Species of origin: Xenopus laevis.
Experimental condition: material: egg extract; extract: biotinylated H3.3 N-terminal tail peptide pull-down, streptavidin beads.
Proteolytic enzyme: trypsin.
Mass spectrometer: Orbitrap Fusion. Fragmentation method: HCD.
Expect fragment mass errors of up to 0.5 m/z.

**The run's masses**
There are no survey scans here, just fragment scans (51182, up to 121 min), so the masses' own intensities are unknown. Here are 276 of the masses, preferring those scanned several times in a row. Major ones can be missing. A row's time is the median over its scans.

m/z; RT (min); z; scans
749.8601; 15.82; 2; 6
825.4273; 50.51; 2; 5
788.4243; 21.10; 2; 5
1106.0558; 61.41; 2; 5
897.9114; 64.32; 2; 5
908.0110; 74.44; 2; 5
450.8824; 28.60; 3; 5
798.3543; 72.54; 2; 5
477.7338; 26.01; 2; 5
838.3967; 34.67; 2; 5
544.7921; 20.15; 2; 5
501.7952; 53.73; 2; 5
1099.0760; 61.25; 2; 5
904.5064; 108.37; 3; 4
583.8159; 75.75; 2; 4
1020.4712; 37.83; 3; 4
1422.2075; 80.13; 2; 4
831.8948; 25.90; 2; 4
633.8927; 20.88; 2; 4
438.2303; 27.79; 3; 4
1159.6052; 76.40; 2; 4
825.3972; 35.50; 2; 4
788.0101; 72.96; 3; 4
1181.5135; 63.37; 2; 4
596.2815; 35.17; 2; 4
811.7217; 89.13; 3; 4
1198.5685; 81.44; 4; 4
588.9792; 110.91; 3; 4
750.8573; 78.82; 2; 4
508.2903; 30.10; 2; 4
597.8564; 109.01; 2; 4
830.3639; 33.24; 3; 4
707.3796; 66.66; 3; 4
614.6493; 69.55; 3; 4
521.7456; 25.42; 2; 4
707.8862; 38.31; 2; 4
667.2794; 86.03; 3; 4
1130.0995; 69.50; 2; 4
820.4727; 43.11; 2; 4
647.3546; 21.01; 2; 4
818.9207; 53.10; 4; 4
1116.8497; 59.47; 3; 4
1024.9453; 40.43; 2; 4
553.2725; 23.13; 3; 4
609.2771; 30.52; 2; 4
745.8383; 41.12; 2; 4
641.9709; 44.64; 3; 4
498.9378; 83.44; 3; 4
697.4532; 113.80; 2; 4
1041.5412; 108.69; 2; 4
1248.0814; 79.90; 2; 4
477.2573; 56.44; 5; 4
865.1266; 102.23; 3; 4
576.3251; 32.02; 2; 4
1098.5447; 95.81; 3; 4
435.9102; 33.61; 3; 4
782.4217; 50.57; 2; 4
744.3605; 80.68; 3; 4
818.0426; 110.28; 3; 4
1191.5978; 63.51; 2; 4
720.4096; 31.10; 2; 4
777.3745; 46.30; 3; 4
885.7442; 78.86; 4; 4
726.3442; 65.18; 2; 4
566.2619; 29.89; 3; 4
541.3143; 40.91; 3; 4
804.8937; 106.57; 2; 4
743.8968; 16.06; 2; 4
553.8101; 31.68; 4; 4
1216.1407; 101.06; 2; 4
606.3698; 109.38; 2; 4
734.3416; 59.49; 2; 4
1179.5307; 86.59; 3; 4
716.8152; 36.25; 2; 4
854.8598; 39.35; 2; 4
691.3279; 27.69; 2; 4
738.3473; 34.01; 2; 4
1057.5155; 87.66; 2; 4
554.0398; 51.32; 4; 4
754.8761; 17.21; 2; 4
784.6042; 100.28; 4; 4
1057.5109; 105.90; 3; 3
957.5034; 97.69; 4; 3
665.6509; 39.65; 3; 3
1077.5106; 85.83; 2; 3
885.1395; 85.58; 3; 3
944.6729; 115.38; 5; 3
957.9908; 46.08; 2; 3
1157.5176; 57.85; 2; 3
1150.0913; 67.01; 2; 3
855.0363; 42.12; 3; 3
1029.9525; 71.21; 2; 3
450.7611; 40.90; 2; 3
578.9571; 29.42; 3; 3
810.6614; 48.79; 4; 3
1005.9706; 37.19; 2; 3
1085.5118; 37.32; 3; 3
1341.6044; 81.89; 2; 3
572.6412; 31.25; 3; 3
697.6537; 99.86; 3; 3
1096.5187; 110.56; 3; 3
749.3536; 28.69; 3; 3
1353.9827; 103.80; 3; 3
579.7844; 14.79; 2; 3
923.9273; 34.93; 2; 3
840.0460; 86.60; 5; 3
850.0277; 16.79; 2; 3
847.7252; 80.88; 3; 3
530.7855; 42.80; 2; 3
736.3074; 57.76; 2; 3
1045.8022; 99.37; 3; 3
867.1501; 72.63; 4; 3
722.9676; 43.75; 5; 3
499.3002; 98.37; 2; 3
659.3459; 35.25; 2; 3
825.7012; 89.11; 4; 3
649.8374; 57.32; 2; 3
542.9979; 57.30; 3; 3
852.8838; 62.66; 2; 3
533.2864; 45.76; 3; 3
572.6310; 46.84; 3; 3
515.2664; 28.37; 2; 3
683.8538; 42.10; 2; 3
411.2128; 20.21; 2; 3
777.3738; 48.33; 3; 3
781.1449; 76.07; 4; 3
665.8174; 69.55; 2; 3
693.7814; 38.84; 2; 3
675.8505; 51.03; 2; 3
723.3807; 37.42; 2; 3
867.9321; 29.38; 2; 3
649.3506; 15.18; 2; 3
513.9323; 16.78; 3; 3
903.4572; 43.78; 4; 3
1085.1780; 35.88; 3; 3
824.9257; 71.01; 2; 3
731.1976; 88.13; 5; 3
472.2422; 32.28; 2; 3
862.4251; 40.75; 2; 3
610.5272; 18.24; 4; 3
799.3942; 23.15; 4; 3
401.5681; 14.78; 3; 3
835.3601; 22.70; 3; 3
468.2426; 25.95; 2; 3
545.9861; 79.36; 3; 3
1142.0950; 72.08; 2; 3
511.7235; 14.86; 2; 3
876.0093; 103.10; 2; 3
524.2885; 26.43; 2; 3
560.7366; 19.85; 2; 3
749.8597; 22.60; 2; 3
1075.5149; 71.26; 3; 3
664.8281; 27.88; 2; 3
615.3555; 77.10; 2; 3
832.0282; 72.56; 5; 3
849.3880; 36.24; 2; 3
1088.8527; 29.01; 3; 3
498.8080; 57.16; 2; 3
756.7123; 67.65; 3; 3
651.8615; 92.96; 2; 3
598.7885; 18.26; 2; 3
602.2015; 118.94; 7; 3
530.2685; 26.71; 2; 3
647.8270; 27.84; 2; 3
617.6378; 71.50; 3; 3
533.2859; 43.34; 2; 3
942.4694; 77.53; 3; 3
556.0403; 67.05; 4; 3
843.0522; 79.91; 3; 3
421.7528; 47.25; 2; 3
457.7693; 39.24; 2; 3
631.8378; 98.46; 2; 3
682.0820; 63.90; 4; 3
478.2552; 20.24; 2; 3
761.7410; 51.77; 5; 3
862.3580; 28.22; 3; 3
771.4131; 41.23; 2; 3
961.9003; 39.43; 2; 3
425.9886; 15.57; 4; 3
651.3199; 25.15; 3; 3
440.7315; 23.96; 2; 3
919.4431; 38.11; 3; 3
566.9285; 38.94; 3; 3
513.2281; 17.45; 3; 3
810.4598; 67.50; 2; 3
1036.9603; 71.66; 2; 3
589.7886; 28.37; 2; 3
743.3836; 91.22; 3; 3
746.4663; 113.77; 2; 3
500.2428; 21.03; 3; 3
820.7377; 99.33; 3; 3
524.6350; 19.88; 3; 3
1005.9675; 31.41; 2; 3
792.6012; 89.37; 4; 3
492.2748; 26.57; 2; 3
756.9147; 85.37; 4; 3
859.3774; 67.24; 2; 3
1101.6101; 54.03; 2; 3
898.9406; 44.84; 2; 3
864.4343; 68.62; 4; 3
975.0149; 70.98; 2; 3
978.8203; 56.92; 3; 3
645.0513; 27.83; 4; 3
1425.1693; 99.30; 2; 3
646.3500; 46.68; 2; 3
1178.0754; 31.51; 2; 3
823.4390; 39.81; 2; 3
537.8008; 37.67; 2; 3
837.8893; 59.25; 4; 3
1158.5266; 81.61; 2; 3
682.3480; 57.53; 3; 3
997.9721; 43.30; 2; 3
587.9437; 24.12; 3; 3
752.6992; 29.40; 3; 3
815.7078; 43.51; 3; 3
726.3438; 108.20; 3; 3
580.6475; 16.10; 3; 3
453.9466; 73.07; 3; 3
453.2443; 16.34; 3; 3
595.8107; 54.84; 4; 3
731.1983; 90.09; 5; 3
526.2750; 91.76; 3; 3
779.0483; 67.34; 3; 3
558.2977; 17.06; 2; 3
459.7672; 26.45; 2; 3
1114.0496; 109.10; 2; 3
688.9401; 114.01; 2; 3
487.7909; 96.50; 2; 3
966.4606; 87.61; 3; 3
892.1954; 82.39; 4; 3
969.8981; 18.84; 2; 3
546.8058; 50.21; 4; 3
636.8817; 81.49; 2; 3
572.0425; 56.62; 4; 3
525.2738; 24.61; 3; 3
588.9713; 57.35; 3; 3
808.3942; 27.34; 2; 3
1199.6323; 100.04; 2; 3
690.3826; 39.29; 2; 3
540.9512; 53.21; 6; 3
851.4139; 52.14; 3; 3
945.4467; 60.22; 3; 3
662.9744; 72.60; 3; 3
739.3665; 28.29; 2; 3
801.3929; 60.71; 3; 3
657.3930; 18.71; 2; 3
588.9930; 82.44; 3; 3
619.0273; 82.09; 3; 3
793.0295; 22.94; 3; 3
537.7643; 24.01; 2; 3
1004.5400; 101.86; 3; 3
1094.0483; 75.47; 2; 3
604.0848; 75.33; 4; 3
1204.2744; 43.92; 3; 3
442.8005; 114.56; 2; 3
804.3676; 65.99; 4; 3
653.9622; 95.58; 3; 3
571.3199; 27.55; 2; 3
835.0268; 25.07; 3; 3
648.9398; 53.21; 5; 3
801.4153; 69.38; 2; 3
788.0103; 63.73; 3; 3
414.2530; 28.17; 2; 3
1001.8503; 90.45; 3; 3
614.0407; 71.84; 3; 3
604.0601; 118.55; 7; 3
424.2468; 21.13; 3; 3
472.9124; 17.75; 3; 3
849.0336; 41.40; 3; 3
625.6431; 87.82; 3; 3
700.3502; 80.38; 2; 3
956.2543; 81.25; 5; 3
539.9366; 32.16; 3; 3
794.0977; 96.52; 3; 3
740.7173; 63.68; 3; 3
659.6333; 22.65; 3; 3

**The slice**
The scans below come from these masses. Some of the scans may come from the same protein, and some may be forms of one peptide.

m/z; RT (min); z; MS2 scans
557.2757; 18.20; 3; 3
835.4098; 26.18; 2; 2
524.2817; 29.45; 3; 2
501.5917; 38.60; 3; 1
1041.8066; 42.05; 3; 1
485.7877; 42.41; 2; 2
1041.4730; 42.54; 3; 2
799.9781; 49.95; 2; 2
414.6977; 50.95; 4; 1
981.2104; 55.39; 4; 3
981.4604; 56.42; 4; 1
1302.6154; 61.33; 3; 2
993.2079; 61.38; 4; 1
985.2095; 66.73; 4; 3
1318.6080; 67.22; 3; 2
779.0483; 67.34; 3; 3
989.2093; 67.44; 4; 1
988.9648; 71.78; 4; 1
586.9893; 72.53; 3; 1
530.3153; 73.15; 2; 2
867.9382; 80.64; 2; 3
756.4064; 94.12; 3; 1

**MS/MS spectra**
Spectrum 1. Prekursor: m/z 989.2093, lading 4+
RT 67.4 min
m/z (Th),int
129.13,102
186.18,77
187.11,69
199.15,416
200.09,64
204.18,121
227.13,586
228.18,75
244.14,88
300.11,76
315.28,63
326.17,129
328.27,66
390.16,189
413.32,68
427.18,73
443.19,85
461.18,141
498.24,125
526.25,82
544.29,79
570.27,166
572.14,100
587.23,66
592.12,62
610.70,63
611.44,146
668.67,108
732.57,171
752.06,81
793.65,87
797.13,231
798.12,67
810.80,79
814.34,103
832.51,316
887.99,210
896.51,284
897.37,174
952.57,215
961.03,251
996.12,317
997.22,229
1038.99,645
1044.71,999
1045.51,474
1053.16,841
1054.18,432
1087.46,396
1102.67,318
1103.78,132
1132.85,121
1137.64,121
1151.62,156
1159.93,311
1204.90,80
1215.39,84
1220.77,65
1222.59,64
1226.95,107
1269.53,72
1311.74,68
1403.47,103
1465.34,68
Fragment assignments: 129.13 is y1-H2O | 186.18 is y2-H2O | 199.15 is a2 | 204.18 is y2 | 227.13 is b2 | 315.28 is y3-H2O | 390.16 is y4 | 427.18 is b4 | 443.19 is y5-H2O | 461.18 is y5 | 572.14 is y6-NH3 | 610.70 is y11++ | 668.67 is y12++ | 732.57 is y13++ | 797.13 is y14++ | 832.51 is y15++ | 896.51 is y16++ | 961.03 is y17++ | 1132.85 is y20++ or y30+++ | 1220.77 is y11 | 1403.47 is b25++
Best hit: LLISMCQGNRDESQNVNMQ[Deamidated]QAEQDAQRLYQAGEGK (confidence 0.25); alternatively LLISMCQGNRDESQNVN[Deamidated]MQQAEQDAQRLYQAGEGK (confidence 0.15); alternatively LLISMCQGNRDESQN[Deamidated]VNMQQAEQDAQRLYQAGEGK (confidence 0.10); alternatively LLISMCQGN[Deamidated]RDESQNVNMQQAEQDAQRLYQAGEGK (confidence 0.10)
Too few site-determining ions to place the modification firmly.
From: a variant or close relative of Annexin (anxa7.L, Q6DCF9), if the peptide is right

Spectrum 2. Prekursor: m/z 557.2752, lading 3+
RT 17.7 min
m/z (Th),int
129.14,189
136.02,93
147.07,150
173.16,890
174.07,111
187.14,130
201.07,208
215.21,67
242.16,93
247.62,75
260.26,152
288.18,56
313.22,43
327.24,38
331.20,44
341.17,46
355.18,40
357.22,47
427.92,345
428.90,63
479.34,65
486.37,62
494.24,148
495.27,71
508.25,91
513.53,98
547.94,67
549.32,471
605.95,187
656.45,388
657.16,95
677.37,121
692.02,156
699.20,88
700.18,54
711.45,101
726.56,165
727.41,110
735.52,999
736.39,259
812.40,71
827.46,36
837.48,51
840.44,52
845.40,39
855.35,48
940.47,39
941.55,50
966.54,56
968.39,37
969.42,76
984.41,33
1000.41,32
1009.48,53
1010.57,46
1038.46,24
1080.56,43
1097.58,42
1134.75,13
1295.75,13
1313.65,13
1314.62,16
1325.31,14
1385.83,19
Fragment assignments: 136.02 is Imm-Y | 173.16 is a2 | 201.07 is b2 | 247.62 is y3++ | 260.26 is a3 | 288.18 is b3 | 313.22 is y2-H2O | 331.20 is y2 | 341.17 is b4-H2O | 427.92 is y7++ | 494.24 is y3 | 513.53 is y9++ | 549.32 is y10++ | 605.95 is y11++ | 656.45 is y12++ | 692.02 is y13++ | 726.56 is y14-H2O++ | 735.52 is y14++ | 837.48 is y7-NH3 | 969.42 is y8 | 1009.48 is y9-NH3 | 1080.56 is y10-NH3 | 1097.58 is y10
Best hit: SLSATIAGDTSGDYRR (confidence 0.99)
From: a variant or close relative of Annexin (anxa7.L, Q6DCF9)

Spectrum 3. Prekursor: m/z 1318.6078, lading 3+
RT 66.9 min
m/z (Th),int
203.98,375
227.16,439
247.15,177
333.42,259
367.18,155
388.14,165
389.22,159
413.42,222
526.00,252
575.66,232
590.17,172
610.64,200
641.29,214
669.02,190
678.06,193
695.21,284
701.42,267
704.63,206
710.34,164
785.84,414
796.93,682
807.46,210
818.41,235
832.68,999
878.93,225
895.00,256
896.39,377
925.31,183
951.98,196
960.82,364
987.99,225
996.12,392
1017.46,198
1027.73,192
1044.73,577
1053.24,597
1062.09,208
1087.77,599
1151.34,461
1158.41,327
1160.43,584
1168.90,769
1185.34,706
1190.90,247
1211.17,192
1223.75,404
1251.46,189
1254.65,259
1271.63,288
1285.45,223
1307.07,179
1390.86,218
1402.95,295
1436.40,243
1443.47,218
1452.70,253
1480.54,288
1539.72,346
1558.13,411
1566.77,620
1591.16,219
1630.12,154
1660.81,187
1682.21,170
Fragment assignments: 203.98 is y2 | 227.16 is b2 | 413.42 is b4 | 575.66 is b10++ or y10++ | 695.21 is b6 | 796.93 is y14++ | 832.68 is y15++ | 896.39 is y16++ | 925.31 is b16++ | 960.82 is y17++ | 996.12 is y18++ | 1044.73 is y28+++ | 1053.24 is y19++ | 1223.75 is y22++ | 1271.63 is y23-H2O++ | 1402.95 is b25++ or y25++ | 1480.54 is y26++ or a13 | 1630.12 is y29++
Best hit: LLVSMC[Trioxidation]QGNRDENQNVNAQQAEQDAQRLYQAGEGK (confidence 0.85)
From: Annexin (anxa7.L, Q6DCF9)

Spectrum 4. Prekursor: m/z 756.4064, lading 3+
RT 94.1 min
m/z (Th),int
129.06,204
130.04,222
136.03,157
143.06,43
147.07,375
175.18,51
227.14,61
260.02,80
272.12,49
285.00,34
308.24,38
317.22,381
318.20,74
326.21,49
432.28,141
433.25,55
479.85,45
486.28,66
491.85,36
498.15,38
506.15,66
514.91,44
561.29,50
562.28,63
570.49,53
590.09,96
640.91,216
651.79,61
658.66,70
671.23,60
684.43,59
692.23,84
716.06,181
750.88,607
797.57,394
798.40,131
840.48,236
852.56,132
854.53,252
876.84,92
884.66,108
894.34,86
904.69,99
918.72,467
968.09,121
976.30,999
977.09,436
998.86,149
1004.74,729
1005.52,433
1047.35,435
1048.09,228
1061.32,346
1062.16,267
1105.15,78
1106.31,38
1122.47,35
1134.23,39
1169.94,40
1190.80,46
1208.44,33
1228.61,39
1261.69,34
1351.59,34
Fragment assignments: 129.06 is a1 or y1-H2O | 130.04 is y1-NH3 | 136.03 is Imm-Y | 147.07 is y1 | 260.02 is y2 | 272.12 is b2 | 317.22 is y3 | 432.28 is y4 | 433.25 is y4 isotope | 561.29 is y5 | 570.49 is b10++ | 684.43 is b6 | 716.06 is b13++ | 797.57 is b14++ or b7 | 854.53 is b8 | 894.34 is y8 | 918.72 is b16++ | 976.30 is b17++ | 998.86 is y18++ | 1004.74 is b18++ | 1061.32 is b19++
Best hit: RDLLSVIGREFSGYIEDGLK (confidence 0.99)
From: Annexin (anxa7.L, Q6DCF9)

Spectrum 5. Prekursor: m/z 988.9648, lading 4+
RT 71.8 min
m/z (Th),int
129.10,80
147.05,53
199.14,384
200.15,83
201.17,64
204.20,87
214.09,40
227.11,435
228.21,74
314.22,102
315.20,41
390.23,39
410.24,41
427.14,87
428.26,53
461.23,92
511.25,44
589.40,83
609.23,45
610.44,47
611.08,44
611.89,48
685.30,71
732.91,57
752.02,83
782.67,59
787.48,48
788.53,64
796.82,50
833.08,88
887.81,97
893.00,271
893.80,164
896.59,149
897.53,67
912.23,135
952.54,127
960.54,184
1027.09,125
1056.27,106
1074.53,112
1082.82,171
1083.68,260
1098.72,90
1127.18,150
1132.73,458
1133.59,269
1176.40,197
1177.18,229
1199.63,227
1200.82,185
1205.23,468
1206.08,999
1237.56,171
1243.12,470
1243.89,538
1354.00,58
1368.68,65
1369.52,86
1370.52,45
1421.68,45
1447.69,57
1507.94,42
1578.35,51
Fragment assignments: 129.10 is y1-H2O | 147.05 is y1 | 199.14 is a2 | 204.20 is y2 | 227.11 is b2 | 390.23 is y4 | 427.14 is b4 | 461.23 is y5 | 511.25 is y9++ | 589.40 is y6 | 611.08 is y11++ | 788.53 is b14++ | 796.82 is y14++ | 896.59 is y16++ | 960.54 is b9 or y17++ | 1082.82 is y19++ | 1132.73 is y20++ or y30+++ | 1176.40 is y31+++ | 1205.23 is y32+++ | 1243.12 is y33+++ | 1447.69 is b13
Best hit: LLISMCQGNRDESQNVNMQQAEQDAQRLYQAGEGK (confidence 0.99)
From: a variant or close relative of Annexin (anxa7.L, Q6DCF9)

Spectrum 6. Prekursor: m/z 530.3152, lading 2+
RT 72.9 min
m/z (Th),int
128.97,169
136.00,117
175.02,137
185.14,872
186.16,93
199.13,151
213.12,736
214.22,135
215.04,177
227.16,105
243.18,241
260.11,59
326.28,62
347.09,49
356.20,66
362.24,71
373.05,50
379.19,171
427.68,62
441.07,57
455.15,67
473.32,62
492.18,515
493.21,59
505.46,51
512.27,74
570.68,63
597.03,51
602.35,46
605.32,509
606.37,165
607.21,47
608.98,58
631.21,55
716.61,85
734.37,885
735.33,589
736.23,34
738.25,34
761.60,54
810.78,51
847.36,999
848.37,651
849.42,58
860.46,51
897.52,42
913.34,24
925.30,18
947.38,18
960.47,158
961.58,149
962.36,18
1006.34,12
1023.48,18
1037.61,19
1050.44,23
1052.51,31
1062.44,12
Fragment assignments: 175.02 is y1 | 185.14 is a2 | 213.12 is b2 | 326.28 is b3 | 379.19 is y3 | 455.15 is b4 | 492.18 is y4 | 493.21 is y4 isotope | 605.32 is y5 | 606.37 is y5 isotope | 734.37 is y6 | 847.36 is y7 | 848.37 is y7 isotope | 960.47 is y8
Best hit: VLIEILCTR (confidence 0.99)
From: Annexin (anxa7.L, Q6DCF9)

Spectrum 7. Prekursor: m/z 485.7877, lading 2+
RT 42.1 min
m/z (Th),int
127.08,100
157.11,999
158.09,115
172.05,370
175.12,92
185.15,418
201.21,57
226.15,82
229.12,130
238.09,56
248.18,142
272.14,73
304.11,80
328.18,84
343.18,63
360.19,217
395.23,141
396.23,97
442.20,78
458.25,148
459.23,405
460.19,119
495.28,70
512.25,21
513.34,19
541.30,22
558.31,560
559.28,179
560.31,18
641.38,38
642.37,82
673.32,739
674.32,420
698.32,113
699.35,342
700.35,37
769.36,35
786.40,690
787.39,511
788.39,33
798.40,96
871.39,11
Fragment assignments: 157.11 is a2 | 175.12 is y1 | 185.15 is b2 | 272.14 is y2-NH3 | 328.18 is y6-H2O++ | 343.18 is y3-NH3 | 360.19 is y3 | 395.23 is b4-H2O | 442.20 is y4-NH3 | 459.23 is y4 | 460.19 is y4 isotope | 495.28 is b5-NH3 | 512.25 is b5 | 541.30 is y5-NH3 | 558.31 is y5 | 559.28 is y5 isotope | 673.32 is y6 | 674.32 is y6 isotope | 769.36 is y7-NH3 | 786.40 is y7
Best hit: AIIDVVANR (confidence 0.99)
From: a variant or close relative of Annexin (anxa7.L, Q6DCF9)

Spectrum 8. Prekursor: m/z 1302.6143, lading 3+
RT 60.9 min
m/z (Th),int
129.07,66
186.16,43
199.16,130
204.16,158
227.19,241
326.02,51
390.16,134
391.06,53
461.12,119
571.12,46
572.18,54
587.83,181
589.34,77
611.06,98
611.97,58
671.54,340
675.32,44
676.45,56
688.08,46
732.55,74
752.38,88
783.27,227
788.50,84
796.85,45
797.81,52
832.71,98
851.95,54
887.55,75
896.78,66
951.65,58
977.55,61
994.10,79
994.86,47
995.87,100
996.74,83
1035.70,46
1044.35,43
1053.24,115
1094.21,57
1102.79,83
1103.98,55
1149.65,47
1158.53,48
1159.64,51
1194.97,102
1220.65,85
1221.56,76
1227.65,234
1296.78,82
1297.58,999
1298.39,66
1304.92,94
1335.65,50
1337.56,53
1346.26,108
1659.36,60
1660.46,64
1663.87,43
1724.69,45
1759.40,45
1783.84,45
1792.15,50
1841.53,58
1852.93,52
Relative to scan 3, the neutral mass is about 47.98 Da lighter. Shared peaks include that scan's b2, y2, y14++, y15++, y18++ and y19++.
Fragment assignments: 129.07 is y1-H2O | 186.16 is y2-H2O | 199.16 is a2 | 204.16 is y2 | 227.19 is b2 | 390.16 is y4 | 461.12 is y5 | 589.34 is y6 | 611.06 is y11++ | 732.55 is y13++ | 752.38 is y7 | 796.85 is y14++ | 832.71 is y15++ | 851.95 is b15++ | 951.65 is y17-H2O++ | 994.10 is b18++ | 995.87 is y18++ | 1053.24 is y19++ | 1102.79 is y20++ | 1149.65 is y10 | 1159.64 is y21++ | 1220.65 is y11 | 1221.56 is y11 isotope | 1227.65 is y33+++ | 1296.78 is prec-H2O+++ | 1335.65 is y12 | 1659.36 is b29++ | 1663.87 is y15 | 1783.84 is b16-H2O
Best hit: LLVSMCQGNRDENQNVNAQQAEQDAQRLYQAGEGK (confidence 0.99)
From: Annexin (anxa7.L, Q6DCF9)

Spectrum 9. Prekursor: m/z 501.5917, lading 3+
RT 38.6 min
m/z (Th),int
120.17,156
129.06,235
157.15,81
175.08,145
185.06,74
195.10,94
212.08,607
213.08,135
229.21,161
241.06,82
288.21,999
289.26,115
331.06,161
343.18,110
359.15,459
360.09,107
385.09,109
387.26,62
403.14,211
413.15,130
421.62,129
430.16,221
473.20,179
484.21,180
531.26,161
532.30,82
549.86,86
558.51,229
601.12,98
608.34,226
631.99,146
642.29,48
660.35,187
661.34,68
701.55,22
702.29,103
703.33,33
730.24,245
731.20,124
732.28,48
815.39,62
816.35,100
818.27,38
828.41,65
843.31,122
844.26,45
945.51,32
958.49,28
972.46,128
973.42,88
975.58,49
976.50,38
Fragment assignments: 120.17 is Imm-F | 157.15 is y1-H2O | 175.08 is y1 | 241.06 is b2 | 288.21 is y2 | 385.09 is y3-H2O | 387.26 is y6++ | 403.14 is y3 | 413.15 is b7-H2O++ | 531.26 is y4 | 558.51 is y9++ | 601.12 is b5 | 608.34 is b10++ | 631.99 is y10++ | 642.29 is y5-H2O | 660.35 is y5 | 661.34 is y5 isotope | 730.24 is b6 | 731.20 is b6 isotope | 843.31 is b7 | 844.26 is b7 isotope | 972.46 is b8 | 973.42 is b8 isotope
Best hit: [Gln->pyro-Glu]-QEFGREIEKDIR (confidence 0.99)
From: Annexin (anxa7.L, Q6DCF9)

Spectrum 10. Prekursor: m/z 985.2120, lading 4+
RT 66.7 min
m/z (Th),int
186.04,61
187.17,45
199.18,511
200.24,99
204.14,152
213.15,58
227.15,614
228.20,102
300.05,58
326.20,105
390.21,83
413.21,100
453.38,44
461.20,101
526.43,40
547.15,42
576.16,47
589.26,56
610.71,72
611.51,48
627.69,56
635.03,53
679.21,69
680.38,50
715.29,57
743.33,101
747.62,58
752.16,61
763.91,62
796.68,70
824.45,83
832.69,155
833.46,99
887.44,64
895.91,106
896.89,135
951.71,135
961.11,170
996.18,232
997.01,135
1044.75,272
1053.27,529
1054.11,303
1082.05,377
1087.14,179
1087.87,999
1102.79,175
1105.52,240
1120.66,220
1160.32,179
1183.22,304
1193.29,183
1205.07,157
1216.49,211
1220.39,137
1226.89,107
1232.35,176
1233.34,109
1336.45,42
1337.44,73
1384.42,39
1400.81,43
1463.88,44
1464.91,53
Against scan 8, the neutral mass is about 32.00 Da heavier. The peaks in common include that scan's y6, y7, y11, y11++, y15++, y18++, y19++ and y20++.
Fragment assignments: 186.04 is y2-H2O | 199.18 is a2 | 204.14 is y2 | 227.15 is b2 | 326.20 is b3 | 390.21 is y4 | 413.21 is b4 | 461.20 is y5 | 526.43 is b5-H2O | 589.26 is y6 | 610.71 is y11++ | 679.21 is b6 | 752.16 is y7 | 832.69 is y15++ | 951.71 is y17-H2O++ | 996.18 is y18++ | 1044.75 is y28+++ or y19-NH3++ | 1053.27 is y19++ | 1102.79 is y20++ | 1205.07 is y32+++ | 1220.39 is y11 | 1463.88 is y13
Best hit: LLVSMC[Dioxidation]QGNRDENQNVNAQQAEQDAQRLYQAGEGK (confidence 0.55); alternatively LLVSM[Dioxidation]CQGNRDENQNVNAQQAEQDAQRLYQAGEGK (confidence 0.35)
Too few site-determining ions to place the modification firmly.
From: Annexin (anxa7.L, Q6DCF9)

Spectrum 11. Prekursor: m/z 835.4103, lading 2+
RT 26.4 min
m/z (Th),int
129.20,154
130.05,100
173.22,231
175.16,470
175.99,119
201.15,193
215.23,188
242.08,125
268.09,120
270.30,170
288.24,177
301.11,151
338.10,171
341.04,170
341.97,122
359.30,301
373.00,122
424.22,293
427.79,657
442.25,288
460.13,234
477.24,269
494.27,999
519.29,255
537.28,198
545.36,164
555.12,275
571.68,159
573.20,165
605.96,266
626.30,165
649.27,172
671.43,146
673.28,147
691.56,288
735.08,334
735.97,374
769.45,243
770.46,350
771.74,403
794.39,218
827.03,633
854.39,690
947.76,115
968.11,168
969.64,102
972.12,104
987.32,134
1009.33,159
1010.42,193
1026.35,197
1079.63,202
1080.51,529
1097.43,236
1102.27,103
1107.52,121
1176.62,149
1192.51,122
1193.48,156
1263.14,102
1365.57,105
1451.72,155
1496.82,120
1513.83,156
The same neutral mass as scan 2, in a different charge state, but 9 min later. Recurring here: that scan's b2, b3, y3, y8, y10 and y11++.
Fragment assignments: 173.22 is a2 | 175.16 is y1 | 201.15 is b2 | 270.30 is b3-H2O | 288.24 is b3 | 341.04 is b4-H2O | 359.30 is b4 | 442.25 is b5-H2O | 460.13 is b5 | 477.24 is y3-NH3 | 494.27 is y3 | 545.36 is a6 | 555.12 is b6-H2O | 573.20 is b6 | 605.96 is y11++ | 626.30 is b7-H2O | 649.27 is y5-NH3 | 854.39 is y7 | 969.64 is y8 | 1009.33 is y9-NH3 | 1026.35 is y9 | 1097.43 is y10 | 1176.62 is b13 | 1192.51 is y11-H2O | 1193.48 is y11-NH3 | 1365.57 is y13-NH3 | 1451.72 is y14-H2O
Best hit: SLSATIAGDTSGDYRR (confidence 0.99)
From: a variant or close relative of Annexin (anxa7.L, Q6DCF9)

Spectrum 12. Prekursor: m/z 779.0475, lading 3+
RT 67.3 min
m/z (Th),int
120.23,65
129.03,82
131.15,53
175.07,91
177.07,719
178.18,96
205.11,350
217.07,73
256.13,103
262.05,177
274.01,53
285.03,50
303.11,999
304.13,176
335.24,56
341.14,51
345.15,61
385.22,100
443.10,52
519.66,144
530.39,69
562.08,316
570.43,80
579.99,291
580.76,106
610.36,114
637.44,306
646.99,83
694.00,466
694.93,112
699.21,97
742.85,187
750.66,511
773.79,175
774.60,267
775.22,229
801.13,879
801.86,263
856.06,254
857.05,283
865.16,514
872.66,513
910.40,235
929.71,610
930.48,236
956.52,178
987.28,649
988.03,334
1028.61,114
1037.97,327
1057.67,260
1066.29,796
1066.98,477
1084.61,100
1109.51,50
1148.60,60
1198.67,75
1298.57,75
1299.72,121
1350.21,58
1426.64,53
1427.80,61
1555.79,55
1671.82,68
Fragment assignments: 120.23 is Imm-F | 175.07 is y1 | 177.07 is a2 | 205.11 is b2 | 262.05 is b3 | 285.03 is y2-H2O | 303.11 is y2 | 335.24 is a4 | 345.15 is b4-H2O | 530.39 is y9++ | 579.99 is y10++ | 637.44 is y11++ | 694.00 is y12++ | 750.66 is y13++ | 775.22 is y6 | 801.13 is y14++ | 856.06 is y15-H2O++ | 865.16 is y15++ | 929.71 is y16++ | 987.28 is y17++ | 1028.61 is y18-H2O++ | 1037.97 is y18++ | 1066.29 is y19++
Best hit: GFGTDEQTIIDVVANRSNDQR (confidence 0.99)
From: Annexin (anxa7.L, Q6DCF9)

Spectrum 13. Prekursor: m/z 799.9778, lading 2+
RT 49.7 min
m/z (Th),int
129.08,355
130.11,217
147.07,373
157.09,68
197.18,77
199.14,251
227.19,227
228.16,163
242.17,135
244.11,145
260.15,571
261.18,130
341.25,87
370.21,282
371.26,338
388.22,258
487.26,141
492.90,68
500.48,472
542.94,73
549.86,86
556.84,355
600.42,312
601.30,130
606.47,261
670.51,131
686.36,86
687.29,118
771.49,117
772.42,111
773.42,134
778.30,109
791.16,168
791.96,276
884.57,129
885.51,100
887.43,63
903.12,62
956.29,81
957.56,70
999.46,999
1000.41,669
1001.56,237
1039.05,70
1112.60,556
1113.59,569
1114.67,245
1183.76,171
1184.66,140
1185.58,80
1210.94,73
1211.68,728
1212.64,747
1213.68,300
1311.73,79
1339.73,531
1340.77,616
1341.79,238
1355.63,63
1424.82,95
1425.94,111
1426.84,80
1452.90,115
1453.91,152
Fragment assignments: 129.08 is y1-H2O | 147.07 is y1 | 199.14 is a2 | 227.19 is b2 | 242.17 is y2-H2O | 260.15 is y2 | 370.21 is y3-H2O | 371.26 is a4 | 388.22 is y3 | 487.26 is y4 | 500.48 is b9++ | 556.84 is b10++ | 600.42 is y5 | 601.30 is y5 isotope | 606.47 is b11++ | 670.51 is b12++ | 771.49 is b7 | 791.16 is prec-H2O++ | 791.96 is prec-NH3++ | 884.57 is b8 | 957.56 is y8 | 999.46 is b9 | 1000.41 is b9 isotope | 1112.60 is b10 | 1211.68 is b11 | 1311.73 is a12 | 1339.73 is b12 | 1355.63 is y12-NH3 | 1424.82 is a13 | 1452.90 is b13
Best hit: IIATRSEIDLVQIK (confidence 0.99)
From: a variant or close relative of Annexin (anxa7.L, Q6DCF9)

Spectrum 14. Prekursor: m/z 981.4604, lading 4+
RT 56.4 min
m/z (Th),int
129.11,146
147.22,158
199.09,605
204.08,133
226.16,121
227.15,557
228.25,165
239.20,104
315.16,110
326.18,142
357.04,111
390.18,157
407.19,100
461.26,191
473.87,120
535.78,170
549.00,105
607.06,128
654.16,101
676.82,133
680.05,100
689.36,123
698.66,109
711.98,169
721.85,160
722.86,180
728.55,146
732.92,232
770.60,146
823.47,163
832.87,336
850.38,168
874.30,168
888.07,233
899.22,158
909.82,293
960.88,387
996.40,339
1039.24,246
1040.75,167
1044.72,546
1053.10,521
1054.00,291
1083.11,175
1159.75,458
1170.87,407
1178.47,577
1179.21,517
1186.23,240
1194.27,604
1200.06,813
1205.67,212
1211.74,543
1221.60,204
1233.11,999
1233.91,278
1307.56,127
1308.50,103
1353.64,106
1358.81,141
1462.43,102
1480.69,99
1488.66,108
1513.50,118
Fragment assignments: 129.11 is y1-H2O | 147.22 is y1 | 199.09 is a2 | 204.08 is y2 | 227.15 is b2 | 315.16 is y3-H2O | 326.18 is b3 | 390.18 is y4 | 461.26 is y5 | 732.92 is y13++ | 832.87 is y15++ | 960.88 is y17++ | 996.40 is y18++ | 1044.72 is y28+++ or y19-H2O++ | 1159.75 is y21++ | 1170.87 is y31+++ | 1178.47 is b31+++ | 1200.06 is y32+++ | 1221.60 is y11 | 1233.11 is y33+++
Best hit: LLVSM[Oxidation]CQGNRDENQNVNAQQAEQDAQRLYQ[Deamidated]AGEGK (confidence 0.40); alternatively LLVSM[Oxidation]CQGNRDENQNVNAQQAEQDAQ[Deamidated]RLYQAGEGK (confidence 0.35); alternatively LLVSM[Oxidation]CQGNRDENQNVNAQQAEQDAQRLYQAGEGK as its M+1 isotope (confidence 0.15)
From: Annexin (anxa7.L, Q6DCF9)

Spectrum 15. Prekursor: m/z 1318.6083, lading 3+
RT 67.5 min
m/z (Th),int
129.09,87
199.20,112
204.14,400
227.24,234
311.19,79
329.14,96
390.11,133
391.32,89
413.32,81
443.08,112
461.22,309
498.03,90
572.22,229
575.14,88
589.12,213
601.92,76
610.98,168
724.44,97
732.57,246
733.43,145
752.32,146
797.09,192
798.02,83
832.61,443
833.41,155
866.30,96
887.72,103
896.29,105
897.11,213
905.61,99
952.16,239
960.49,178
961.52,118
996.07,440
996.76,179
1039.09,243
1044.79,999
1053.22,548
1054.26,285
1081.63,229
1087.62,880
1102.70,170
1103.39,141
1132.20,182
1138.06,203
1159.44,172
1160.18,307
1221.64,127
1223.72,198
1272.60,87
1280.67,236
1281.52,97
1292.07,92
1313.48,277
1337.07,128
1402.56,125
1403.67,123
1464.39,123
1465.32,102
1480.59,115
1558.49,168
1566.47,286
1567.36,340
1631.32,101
Fragment assignments: 129.09 is y1-H2O | 199.20 is a2 | 204.14 is y2 | 227.24 is b2 | 390.11 is y4 | 461.22 is y5 | 572.22 is y6-NH3 | 589.12 is y6 | 724.44 is b13++ | 752.32 is y7 | 897.11 is y16++ | 952.16 is b17++ or y17-H2O++ | 960.49 is b9 | 961.52 is b9 isotope | 1081.63 is b19++ | 1221.64 is y11 | 1402.56 is b25++
Best hit: LLISMCQGNRDESQNVNMQQAEQDAQR[Deamidated]LYQAGEGK (confidence 0.30); alternatively LLISMCQGNRDESQNVNMQQAEQDAQ[Deamidated]RLYQAGEGK (confidence 0.20); alternatively LLISMCQGNR[Deamidated]DESQNVNMQQAEQDAQRLYQAGEGK (confidence 0.10); alternatively LLISMCQGN[Deamidated]RDESQNVNMQQAEQDAQRLYQAGEGK (confidence 0.05)
Too few site-determining ions to place the modification firmly.
From: a variant or close relative of Annexin (anxa7.L, Q6DCF9), if the peptide is right

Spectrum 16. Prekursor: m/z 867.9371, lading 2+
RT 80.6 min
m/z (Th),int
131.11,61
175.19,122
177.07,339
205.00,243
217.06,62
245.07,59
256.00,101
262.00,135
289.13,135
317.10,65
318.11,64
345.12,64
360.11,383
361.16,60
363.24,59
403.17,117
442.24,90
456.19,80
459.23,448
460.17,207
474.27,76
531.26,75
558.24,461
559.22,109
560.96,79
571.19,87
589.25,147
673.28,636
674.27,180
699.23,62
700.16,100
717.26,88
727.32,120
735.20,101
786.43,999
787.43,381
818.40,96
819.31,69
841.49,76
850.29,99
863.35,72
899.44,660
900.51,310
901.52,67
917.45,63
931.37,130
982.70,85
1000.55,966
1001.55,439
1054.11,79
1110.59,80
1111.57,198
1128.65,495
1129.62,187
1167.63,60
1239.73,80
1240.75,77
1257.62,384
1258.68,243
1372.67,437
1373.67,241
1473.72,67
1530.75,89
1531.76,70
Compared with scan 12, the neutral mass is about 600.26 Da lighter. The peaks in common include that scan's b2, b3 and y1.
Fragment assignments: 175.19 is y1 | 177.07 is a2 | 205.00 is b2 | 245.07 is b3-NH3 | 262.00 is b3 | 289.13 is y2 | 345.12 is b4-H2O | 360.11 is y3 | 361.16 is y3 isotope | 363.24 is b4 | 442.24 is y4-NH3 | 459.23 is y4 | 558.24 is y5 | 559.22 is y5 isotope | 589.25 is b6-H2O | 673.28 is y6 | 674.27 is y6 isotope | 717.26 is b7-H2O | 735.20 is b7 | 786.43 is y7 | 787.43 is y7 isotope | 818.40 is b8-H2O | 899.44 is y8 | 900.51 is y8 isotope | 931.37 is b9-H2O | 1000.55 is y9 | 1001.55 is y9 isotope | 1110.59 is y10-H2O | 1111.57 is y10-NH3 | 1128.65 is y10 | 1129.62 is y10 isotope | 1257.62 is y11 | 1258.68 is y11 isotope | 1372.67 is y12 | 1373.67 is y12 isotope | 1473.72 is y13 | 1530.75 is y14 | 1531.76 is y14 isotope
Best hit: GFGTDEQTIIDVVANR (confidence 0.99)
From: Annexin (anxa7.L, Q6DCF9)

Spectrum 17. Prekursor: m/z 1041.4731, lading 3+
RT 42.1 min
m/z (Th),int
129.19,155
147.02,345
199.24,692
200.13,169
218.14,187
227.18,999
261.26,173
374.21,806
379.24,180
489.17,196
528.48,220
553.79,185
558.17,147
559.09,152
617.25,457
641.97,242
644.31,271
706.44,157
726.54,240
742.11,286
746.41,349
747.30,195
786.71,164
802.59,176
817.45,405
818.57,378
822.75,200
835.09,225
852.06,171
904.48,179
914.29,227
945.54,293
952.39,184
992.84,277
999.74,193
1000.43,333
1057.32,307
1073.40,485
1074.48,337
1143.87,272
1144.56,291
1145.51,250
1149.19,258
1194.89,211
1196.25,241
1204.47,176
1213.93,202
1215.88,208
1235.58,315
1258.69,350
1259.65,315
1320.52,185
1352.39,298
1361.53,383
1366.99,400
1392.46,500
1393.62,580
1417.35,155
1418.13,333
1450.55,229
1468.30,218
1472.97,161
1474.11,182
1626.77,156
Fragment assignments: 199.24 is a2 | 227.18 is b2 | 374.21 is y3 | 489.17 is y4 | 617.25 is y5 | 746.41 is y6 | 747.30 is y6 isotope | 817.45 is y7 | 945.54 is y8 | 1073.40 is y9 | 1074.48 is y9 isotope | 1144.56 is b20-H2O++ | 1204.47 is y10 | 1392.46 is y24++
Best hit: LLISM[Oxidation]CQGNRDESQNVNMQQAEQDAQR (confidence 0.55); alternatively LLISMCQGNRDESQNVNM[Oxidation]QQAEQDAQR (confidence 0.35)
Too few site-determining ions to place the modification firmly.
From: a variant or close relative of Annexin (anxa7.L, Q6DCF9)

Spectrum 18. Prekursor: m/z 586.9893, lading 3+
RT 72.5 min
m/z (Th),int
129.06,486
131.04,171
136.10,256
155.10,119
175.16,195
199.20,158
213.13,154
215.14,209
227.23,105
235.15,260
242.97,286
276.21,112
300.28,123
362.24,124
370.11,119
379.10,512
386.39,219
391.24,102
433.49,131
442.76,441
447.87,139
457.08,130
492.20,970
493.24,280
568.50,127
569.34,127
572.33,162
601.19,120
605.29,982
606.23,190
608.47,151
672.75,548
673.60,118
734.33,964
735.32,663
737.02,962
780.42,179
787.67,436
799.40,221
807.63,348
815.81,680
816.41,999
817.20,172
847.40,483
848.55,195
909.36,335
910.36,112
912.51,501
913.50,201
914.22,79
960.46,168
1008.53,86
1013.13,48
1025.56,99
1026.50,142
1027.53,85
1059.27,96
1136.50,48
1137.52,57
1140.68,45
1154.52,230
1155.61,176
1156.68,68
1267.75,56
Compared with scan 6, the neutral mass is about 699.33 Da heavier. Shared peaks include scan 6's y1, y3, y4, y5, y6, y7 and y8. Shifted by that mass: that scan's b2 to 912.51 (b9 here), b3 to 1025.56 (b10 here), b4 to 1154.52 (b11 here).
Fragment assignments: 129.06 is b2 | 175.16 is y1 | 276.21 is y2 | 379.10 is y3 | 391.24 is b8-H2O++ | 447.87 is b9-H2O++ | 457.08 is b9++ | 492.20 is y4 | 493.24 is y4 isotope | 605.29 is y5 | 606.23 is y5 isotope | 608.47 is y10++ | 672.75 is y11++ | 734.33 is y6 | 737.02 is y12++ | 787.67 is y13++ | 799.40 is b8 | 816.41 is y14++ | 847.40 is y7 | 848.55 is y7 isotope | 912.51 is b9 | 913.50 is b9 isotope | 960.46 is y8 | 1008.53 is b10-NH3 | 1025.56 is b10 | 1136.50 is b11-H2O | 1137.52 is b11-NH3 | 1154.52 is b11 | 1155.61 is b11 isotope | 1267.75 is b12
Best hit: GAGTQERVLIEILCTR (confidence 0.99)
From: Annexin (anxa7.L, Q6DCF9)

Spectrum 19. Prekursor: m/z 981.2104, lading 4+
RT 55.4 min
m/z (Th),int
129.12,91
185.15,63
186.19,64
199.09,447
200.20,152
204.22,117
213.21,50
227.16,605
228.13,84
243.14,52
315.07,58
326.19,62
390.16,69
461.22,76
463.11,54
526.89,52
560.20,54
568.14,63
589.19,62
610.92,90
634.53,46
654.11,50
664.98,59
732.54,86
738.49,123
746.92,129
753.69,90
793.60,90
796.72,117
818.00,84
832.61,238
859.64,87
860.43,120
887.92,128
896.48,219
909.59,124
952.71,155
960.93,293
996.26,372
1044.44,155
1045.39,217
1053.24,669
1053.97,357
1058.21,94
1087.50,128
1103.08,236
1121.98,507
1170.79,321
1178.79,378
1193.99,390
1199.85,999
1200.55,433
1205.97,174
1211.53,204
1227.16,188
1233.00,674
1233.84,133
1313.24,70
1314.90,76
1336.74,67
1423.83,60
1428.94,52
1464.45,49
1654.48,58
Against scan 8, this peptide measures about 15.99 Da heavier. Shared peaks include that scan's y4, y5, y6, y11++, y13++, y15++, y18++ and y19++. Moved by the same mass, divided by the ion's charge: that scan's y33+++ to 1233.00.
Fragment assignments: 129.12 is y1-H2O | 186.19 is y2-H2O | 199.09 is a2 | 204.22 is y2 | 227.16 is b2 | 315.07 is y3-H2O | 326.19 is b3 | 390.16 is y4 | 461.22 is y5 | 560.20 is b5 | 589.19 is y6 | 610.92 is y11++ | 732.54 is y13++ | 832.61 is y15++ | 896.48 is y16++ | 909.59 is b16++ | 960.93 is y17++ | 996.26 is y18++ | 1053.24 is y19++ | 1087.50 is y29+++ | 1170.79 is y31+++ | 1199.85 is y32+++ | 1233.00 is y33+++
Best hit: LLVSM[Oxidation]CQGNRDENQNVNAQQAEQDAQRLYQAGEGK (confidence 0.99)
From: Annexin (anxa7.L, Q6DCF9)

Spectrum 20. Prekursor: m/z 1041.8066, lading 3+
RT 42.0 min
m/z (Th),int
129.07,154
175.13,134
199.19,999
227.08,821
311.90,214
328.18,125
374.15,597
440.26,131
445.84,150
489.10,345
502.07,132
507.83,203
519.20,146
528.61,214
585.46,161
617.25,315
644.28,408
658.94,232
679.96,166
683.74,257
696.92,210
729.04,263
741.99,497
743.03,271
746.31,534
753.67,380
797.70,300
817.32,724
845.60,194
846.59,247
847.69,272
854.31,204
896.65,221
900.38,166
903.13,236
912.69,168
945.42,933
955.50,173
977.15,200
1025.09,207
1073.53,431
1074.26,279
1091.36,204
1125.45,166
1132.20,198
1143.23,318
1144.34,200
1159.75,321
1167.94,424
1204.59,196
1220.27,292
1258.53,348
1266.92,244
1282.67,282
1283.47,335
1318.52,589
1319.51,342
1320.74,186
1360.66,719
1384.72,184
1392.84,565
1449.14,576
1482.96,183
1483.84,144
Fragment assignments: 175.13 is y1 | 199.19 is a2 | 227.08 is b2 | 374.15 is y3 | 489.10 is y4 | 617.25 is y5 | 746.31 is y6 | 817.32 is y7 | 903.13 is b16++ | 945.42 is y8 | 1073.53 is y9 | 1074.26 is y18++ | 1159.75 is y20++ | 1204.59 is y10 | 1318.52 is y11 | 1319.51 is y11 isotope
Best hit: LLISM[Oxidation]CQGNRDESQNVNMQQAEQDAQR as its M+1 isotope (confidence 0.45); alternatively LLISMCQGNRDESQNVNM[Oxidation]QQAEQDAQR as its M+1 isotope (confidence 0.35); alternatively LLISM[Oxidation]CQGN[Deamidated]RDESQNVNMQQAEQDAQR (confidence 0.10); alternatively LLISM[Oxidation]CQGNRDESQN[Deamidated]VNMQQAEQDAQR (confidence 0.05)
From: a variant or close relative of Annexin (anxa7.L, Q6DCF9)

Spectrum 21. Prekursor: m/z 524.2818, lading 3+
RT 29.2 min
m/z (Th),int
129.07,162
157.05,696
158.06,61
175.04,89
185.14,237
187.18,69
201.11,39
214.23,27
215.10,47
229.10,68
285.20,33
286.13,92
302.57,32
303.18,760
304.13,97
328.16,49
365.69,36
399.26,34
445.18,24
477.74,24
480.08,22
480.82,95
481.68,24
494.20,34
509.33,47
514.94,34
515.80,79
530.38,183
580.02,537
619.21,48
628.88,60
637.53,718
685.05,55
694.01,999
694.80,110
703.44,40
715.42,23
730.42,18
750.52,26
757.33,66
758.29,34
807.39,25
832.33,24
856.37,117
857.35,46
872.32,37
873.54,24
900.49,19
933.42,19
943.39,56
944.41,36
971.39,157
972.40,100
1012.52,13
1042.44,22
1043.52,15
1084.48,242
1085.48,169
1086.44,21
Fragment assignments: 157.05 is a2 or y1-H2O | 175.04 is y1 | 185.14 is b2 | 285.20 is y2-H2O | 286.13 is y2-NH3 | 303.18 is y2 | 445.18 is y7++ | 480.82 is y8++ | 494.20 is b5-H2O | 530.38 is y9++ | 580.02 is y10++ | 619.21 is y5 | 637.53 is y11++ | 694.01 is y12++ | 750.52 is y13++ | 757.33 is y6-H2O | 758.29 is y6-H2O isotope
Best hit: AIIDVVANRSNDQR (confidence 0.99)
From: a variant or close relative of Annexin (anxa7.L, Q6DCF9)

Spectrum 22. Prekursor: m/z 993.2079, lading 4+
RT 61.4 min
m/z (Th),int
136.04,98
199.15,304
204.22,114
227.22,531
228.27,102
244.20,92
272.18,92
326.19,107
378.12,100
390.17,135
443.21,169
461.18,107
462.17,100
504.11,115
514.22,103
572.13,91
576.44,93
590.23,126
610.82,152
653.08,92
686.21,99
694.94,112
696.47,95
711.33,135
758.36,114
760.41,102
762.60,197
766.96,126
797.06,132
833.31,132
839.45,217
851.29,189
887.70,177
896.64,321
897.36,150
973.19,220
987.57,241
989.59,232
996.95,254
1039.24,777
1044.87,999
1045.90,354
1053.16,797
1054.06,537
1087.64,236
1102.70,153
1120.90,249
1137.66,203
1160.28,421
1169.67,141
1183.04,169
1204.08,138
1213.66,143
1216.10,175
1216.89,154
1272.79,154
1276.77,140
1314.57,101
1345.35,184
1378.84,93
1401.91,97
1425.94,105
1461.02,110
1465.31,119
Against scan 3, the neutral mass is about 16.00 Da heavier. The peaks in common include that scan's b2, y2, y14++, y19++ and y28+++. Moved by the same mass: that scan's b6 to 711.33.
Fragment assignments: 136.04 is Imm-Y | 199.15 is a2 | 204.22 is y2 | 227.22 is b2 | 326.19 is b3 | 390.17 is y4 | 443.21 is y5-H2O | 461.18 is y5 | 711.33 is b6 | 797.06 is y14++ | 839.45 is b7 | 896.64 is b8 or y16++ | 897.36 is y24+++ | 1044.87 is y28+++ | 1053.16 is y19++ | 1102.70 is y20++ | 1345.35 is y24++
Best hit: LLVSM[Oxidation]C[Trioxidation]QGNRDENQNVNAQQAEQDAQRLYQAGEGK (confidence 0.80)
From: Annexin (anxa7.L, Q6DCF9), if the peptide is right

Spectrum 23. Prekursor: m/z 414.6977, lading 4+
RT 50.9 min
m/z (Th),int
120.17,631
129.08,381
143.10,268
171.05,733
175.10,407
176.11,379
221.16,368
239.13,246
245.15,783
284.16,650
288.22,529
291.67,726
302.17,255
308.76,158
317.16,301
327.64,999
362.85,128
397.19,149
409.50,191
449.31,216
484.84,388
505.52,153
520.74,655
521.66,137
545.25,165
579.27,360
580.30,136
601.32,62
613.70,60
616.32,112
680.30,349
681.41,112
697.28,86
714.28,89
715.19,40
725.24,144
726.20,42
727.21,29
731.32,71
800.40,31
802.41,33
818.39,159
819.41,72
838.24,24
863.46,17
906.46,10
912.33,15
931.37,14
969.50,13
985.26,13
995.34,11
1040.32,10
Fragment assignments: 120.17 is Imm-F | 143.10 is b2 | 175.10 is y1 | 288.22 is y2 | 308.76 is y5++ | 327.64 is b6++ | 505.52 is y13+++ | 520.74 is b10++ | 545.25 is y4 | 616.32 is y5 | 697.28 is a7 | 714.28 is y6-NH3 | 715.19 is y6-NH3 isotope | 725.24 is b7 | 726.20 is b7 isotope | 731.32 is y6 | 800.40 is y7-H2O | 818.39 is y7 | 819.41 is y7 isotope | 838.24 is b8 | 1040.32 is b10
Best hit: AAPNFDALSDAEKLR, carrying a calcium ion in place of two protons (+37.947 Da) at an undetermined site (confidence 0.90)
From: Annexin (anxa7.L, Q6DCF9)

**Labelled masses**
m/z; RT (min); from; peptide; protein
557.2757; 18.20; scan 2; SLSATIAGDTSGDYRR; a variant or close relative of anxa7.L
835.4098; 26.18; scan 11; SLSATIAGDTSGDYRR; a variant or close relative of anxa7.L
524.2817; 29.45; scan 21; AIIDVVANRSNDQR; a variant or close relative of anxa7.L
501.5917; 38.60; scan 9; [Gln->pyro-Glu]-QEFGREIEKDIR; anxa7.L
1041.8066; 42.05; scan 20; LLISM[Oxidation]CQGNRDESQNVNMQQAEQDAQR as its M+1 isotope (modification uncertain); a variant or close relative of anxa7.L
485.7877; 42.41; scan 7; AIIDVVANR; a variant or close relative of anxa7.L
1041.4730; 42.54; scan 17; LLISM[Oxidation]CQGNRDESQNVNMQQAEQDAQR (site uncertain); a variant or close relative of anxa7.L
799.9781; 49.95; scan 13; IIATRSEIDLVQIK; a variant or close relative of anxa7.L
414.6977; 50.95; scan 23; AAPNFDALSDAEKLR + a calcium ion in place of two protons (+37.947 Da) (site open); anxa7.L
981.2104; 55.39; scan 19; LLVSM[Oxidation]CQGNRDENQNVNAQQAEQDAQRLYQAGEGK; anxa7.L
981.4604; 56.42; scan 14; LLVSM[Oxidation]CQGNRDENQNVNAQQAEQDAQRLYQ[Deamidated]AGEGK (modification uncertain); anxa7.L
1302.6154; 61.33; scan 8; LLVSMCQGNRDENQNVNAQQAEQDAQRLYQAGEGK; anxa7.L
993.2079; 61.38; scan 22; LLVSM[Oxidation]C[Trioxidation]QGNRDENQNVNAQQAEQDAQRLYQAGEGK (uncertain); anxa7.L, if the peptide is right
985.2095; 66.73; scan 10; LLVSMC[Dioxidation]QGNRDENQNVNAQQAEQDAQRLYQAGEGK (site uncertain); anxa7.L
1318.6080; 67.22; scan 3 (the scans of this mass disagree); LLVSMC[Trioxidation]QGNRDENQNVNAQQAEQDAQRLYQAGEGK; anxa7.L
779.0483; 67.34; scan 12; GFGTDEQTIIDVVANRSNDQR; anxa7.L
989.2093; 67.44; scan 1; LLISMCQGNRDESQNVNMQ[Deamidated]QAEQDAQRLYQAGEGK (only a guess); a variant or close relative of anxa7.L, if the peptide is right
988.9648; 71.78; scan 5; LLISMCQGNRDESQNVNMQQAEQDAQRLYQAGEGK; a variant or close relative of anxa7.L
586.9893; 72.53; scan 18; GAGTQERVLIEILCTR; anxa7.L
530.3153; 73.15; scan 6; VLIEILCTR; anxa7.L
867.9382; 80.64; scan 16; GFGTDEQTIIDVVANR; anxa7.L
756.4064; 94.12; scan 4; RDLLSVIGREFSGYIEDGLK; anxa7.L

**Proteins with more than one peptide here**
- Scans 2, 3, 4, 5, 6, 7, 8, 9, 10, 11, 12, 13, 14, 16, 17, 18, 19, 20, 21 and 23: 14 peptides of Annexin (anxa7.L, Q6DCF9) or of its close relatives. Scans 1, 15 and 22 may belong here too.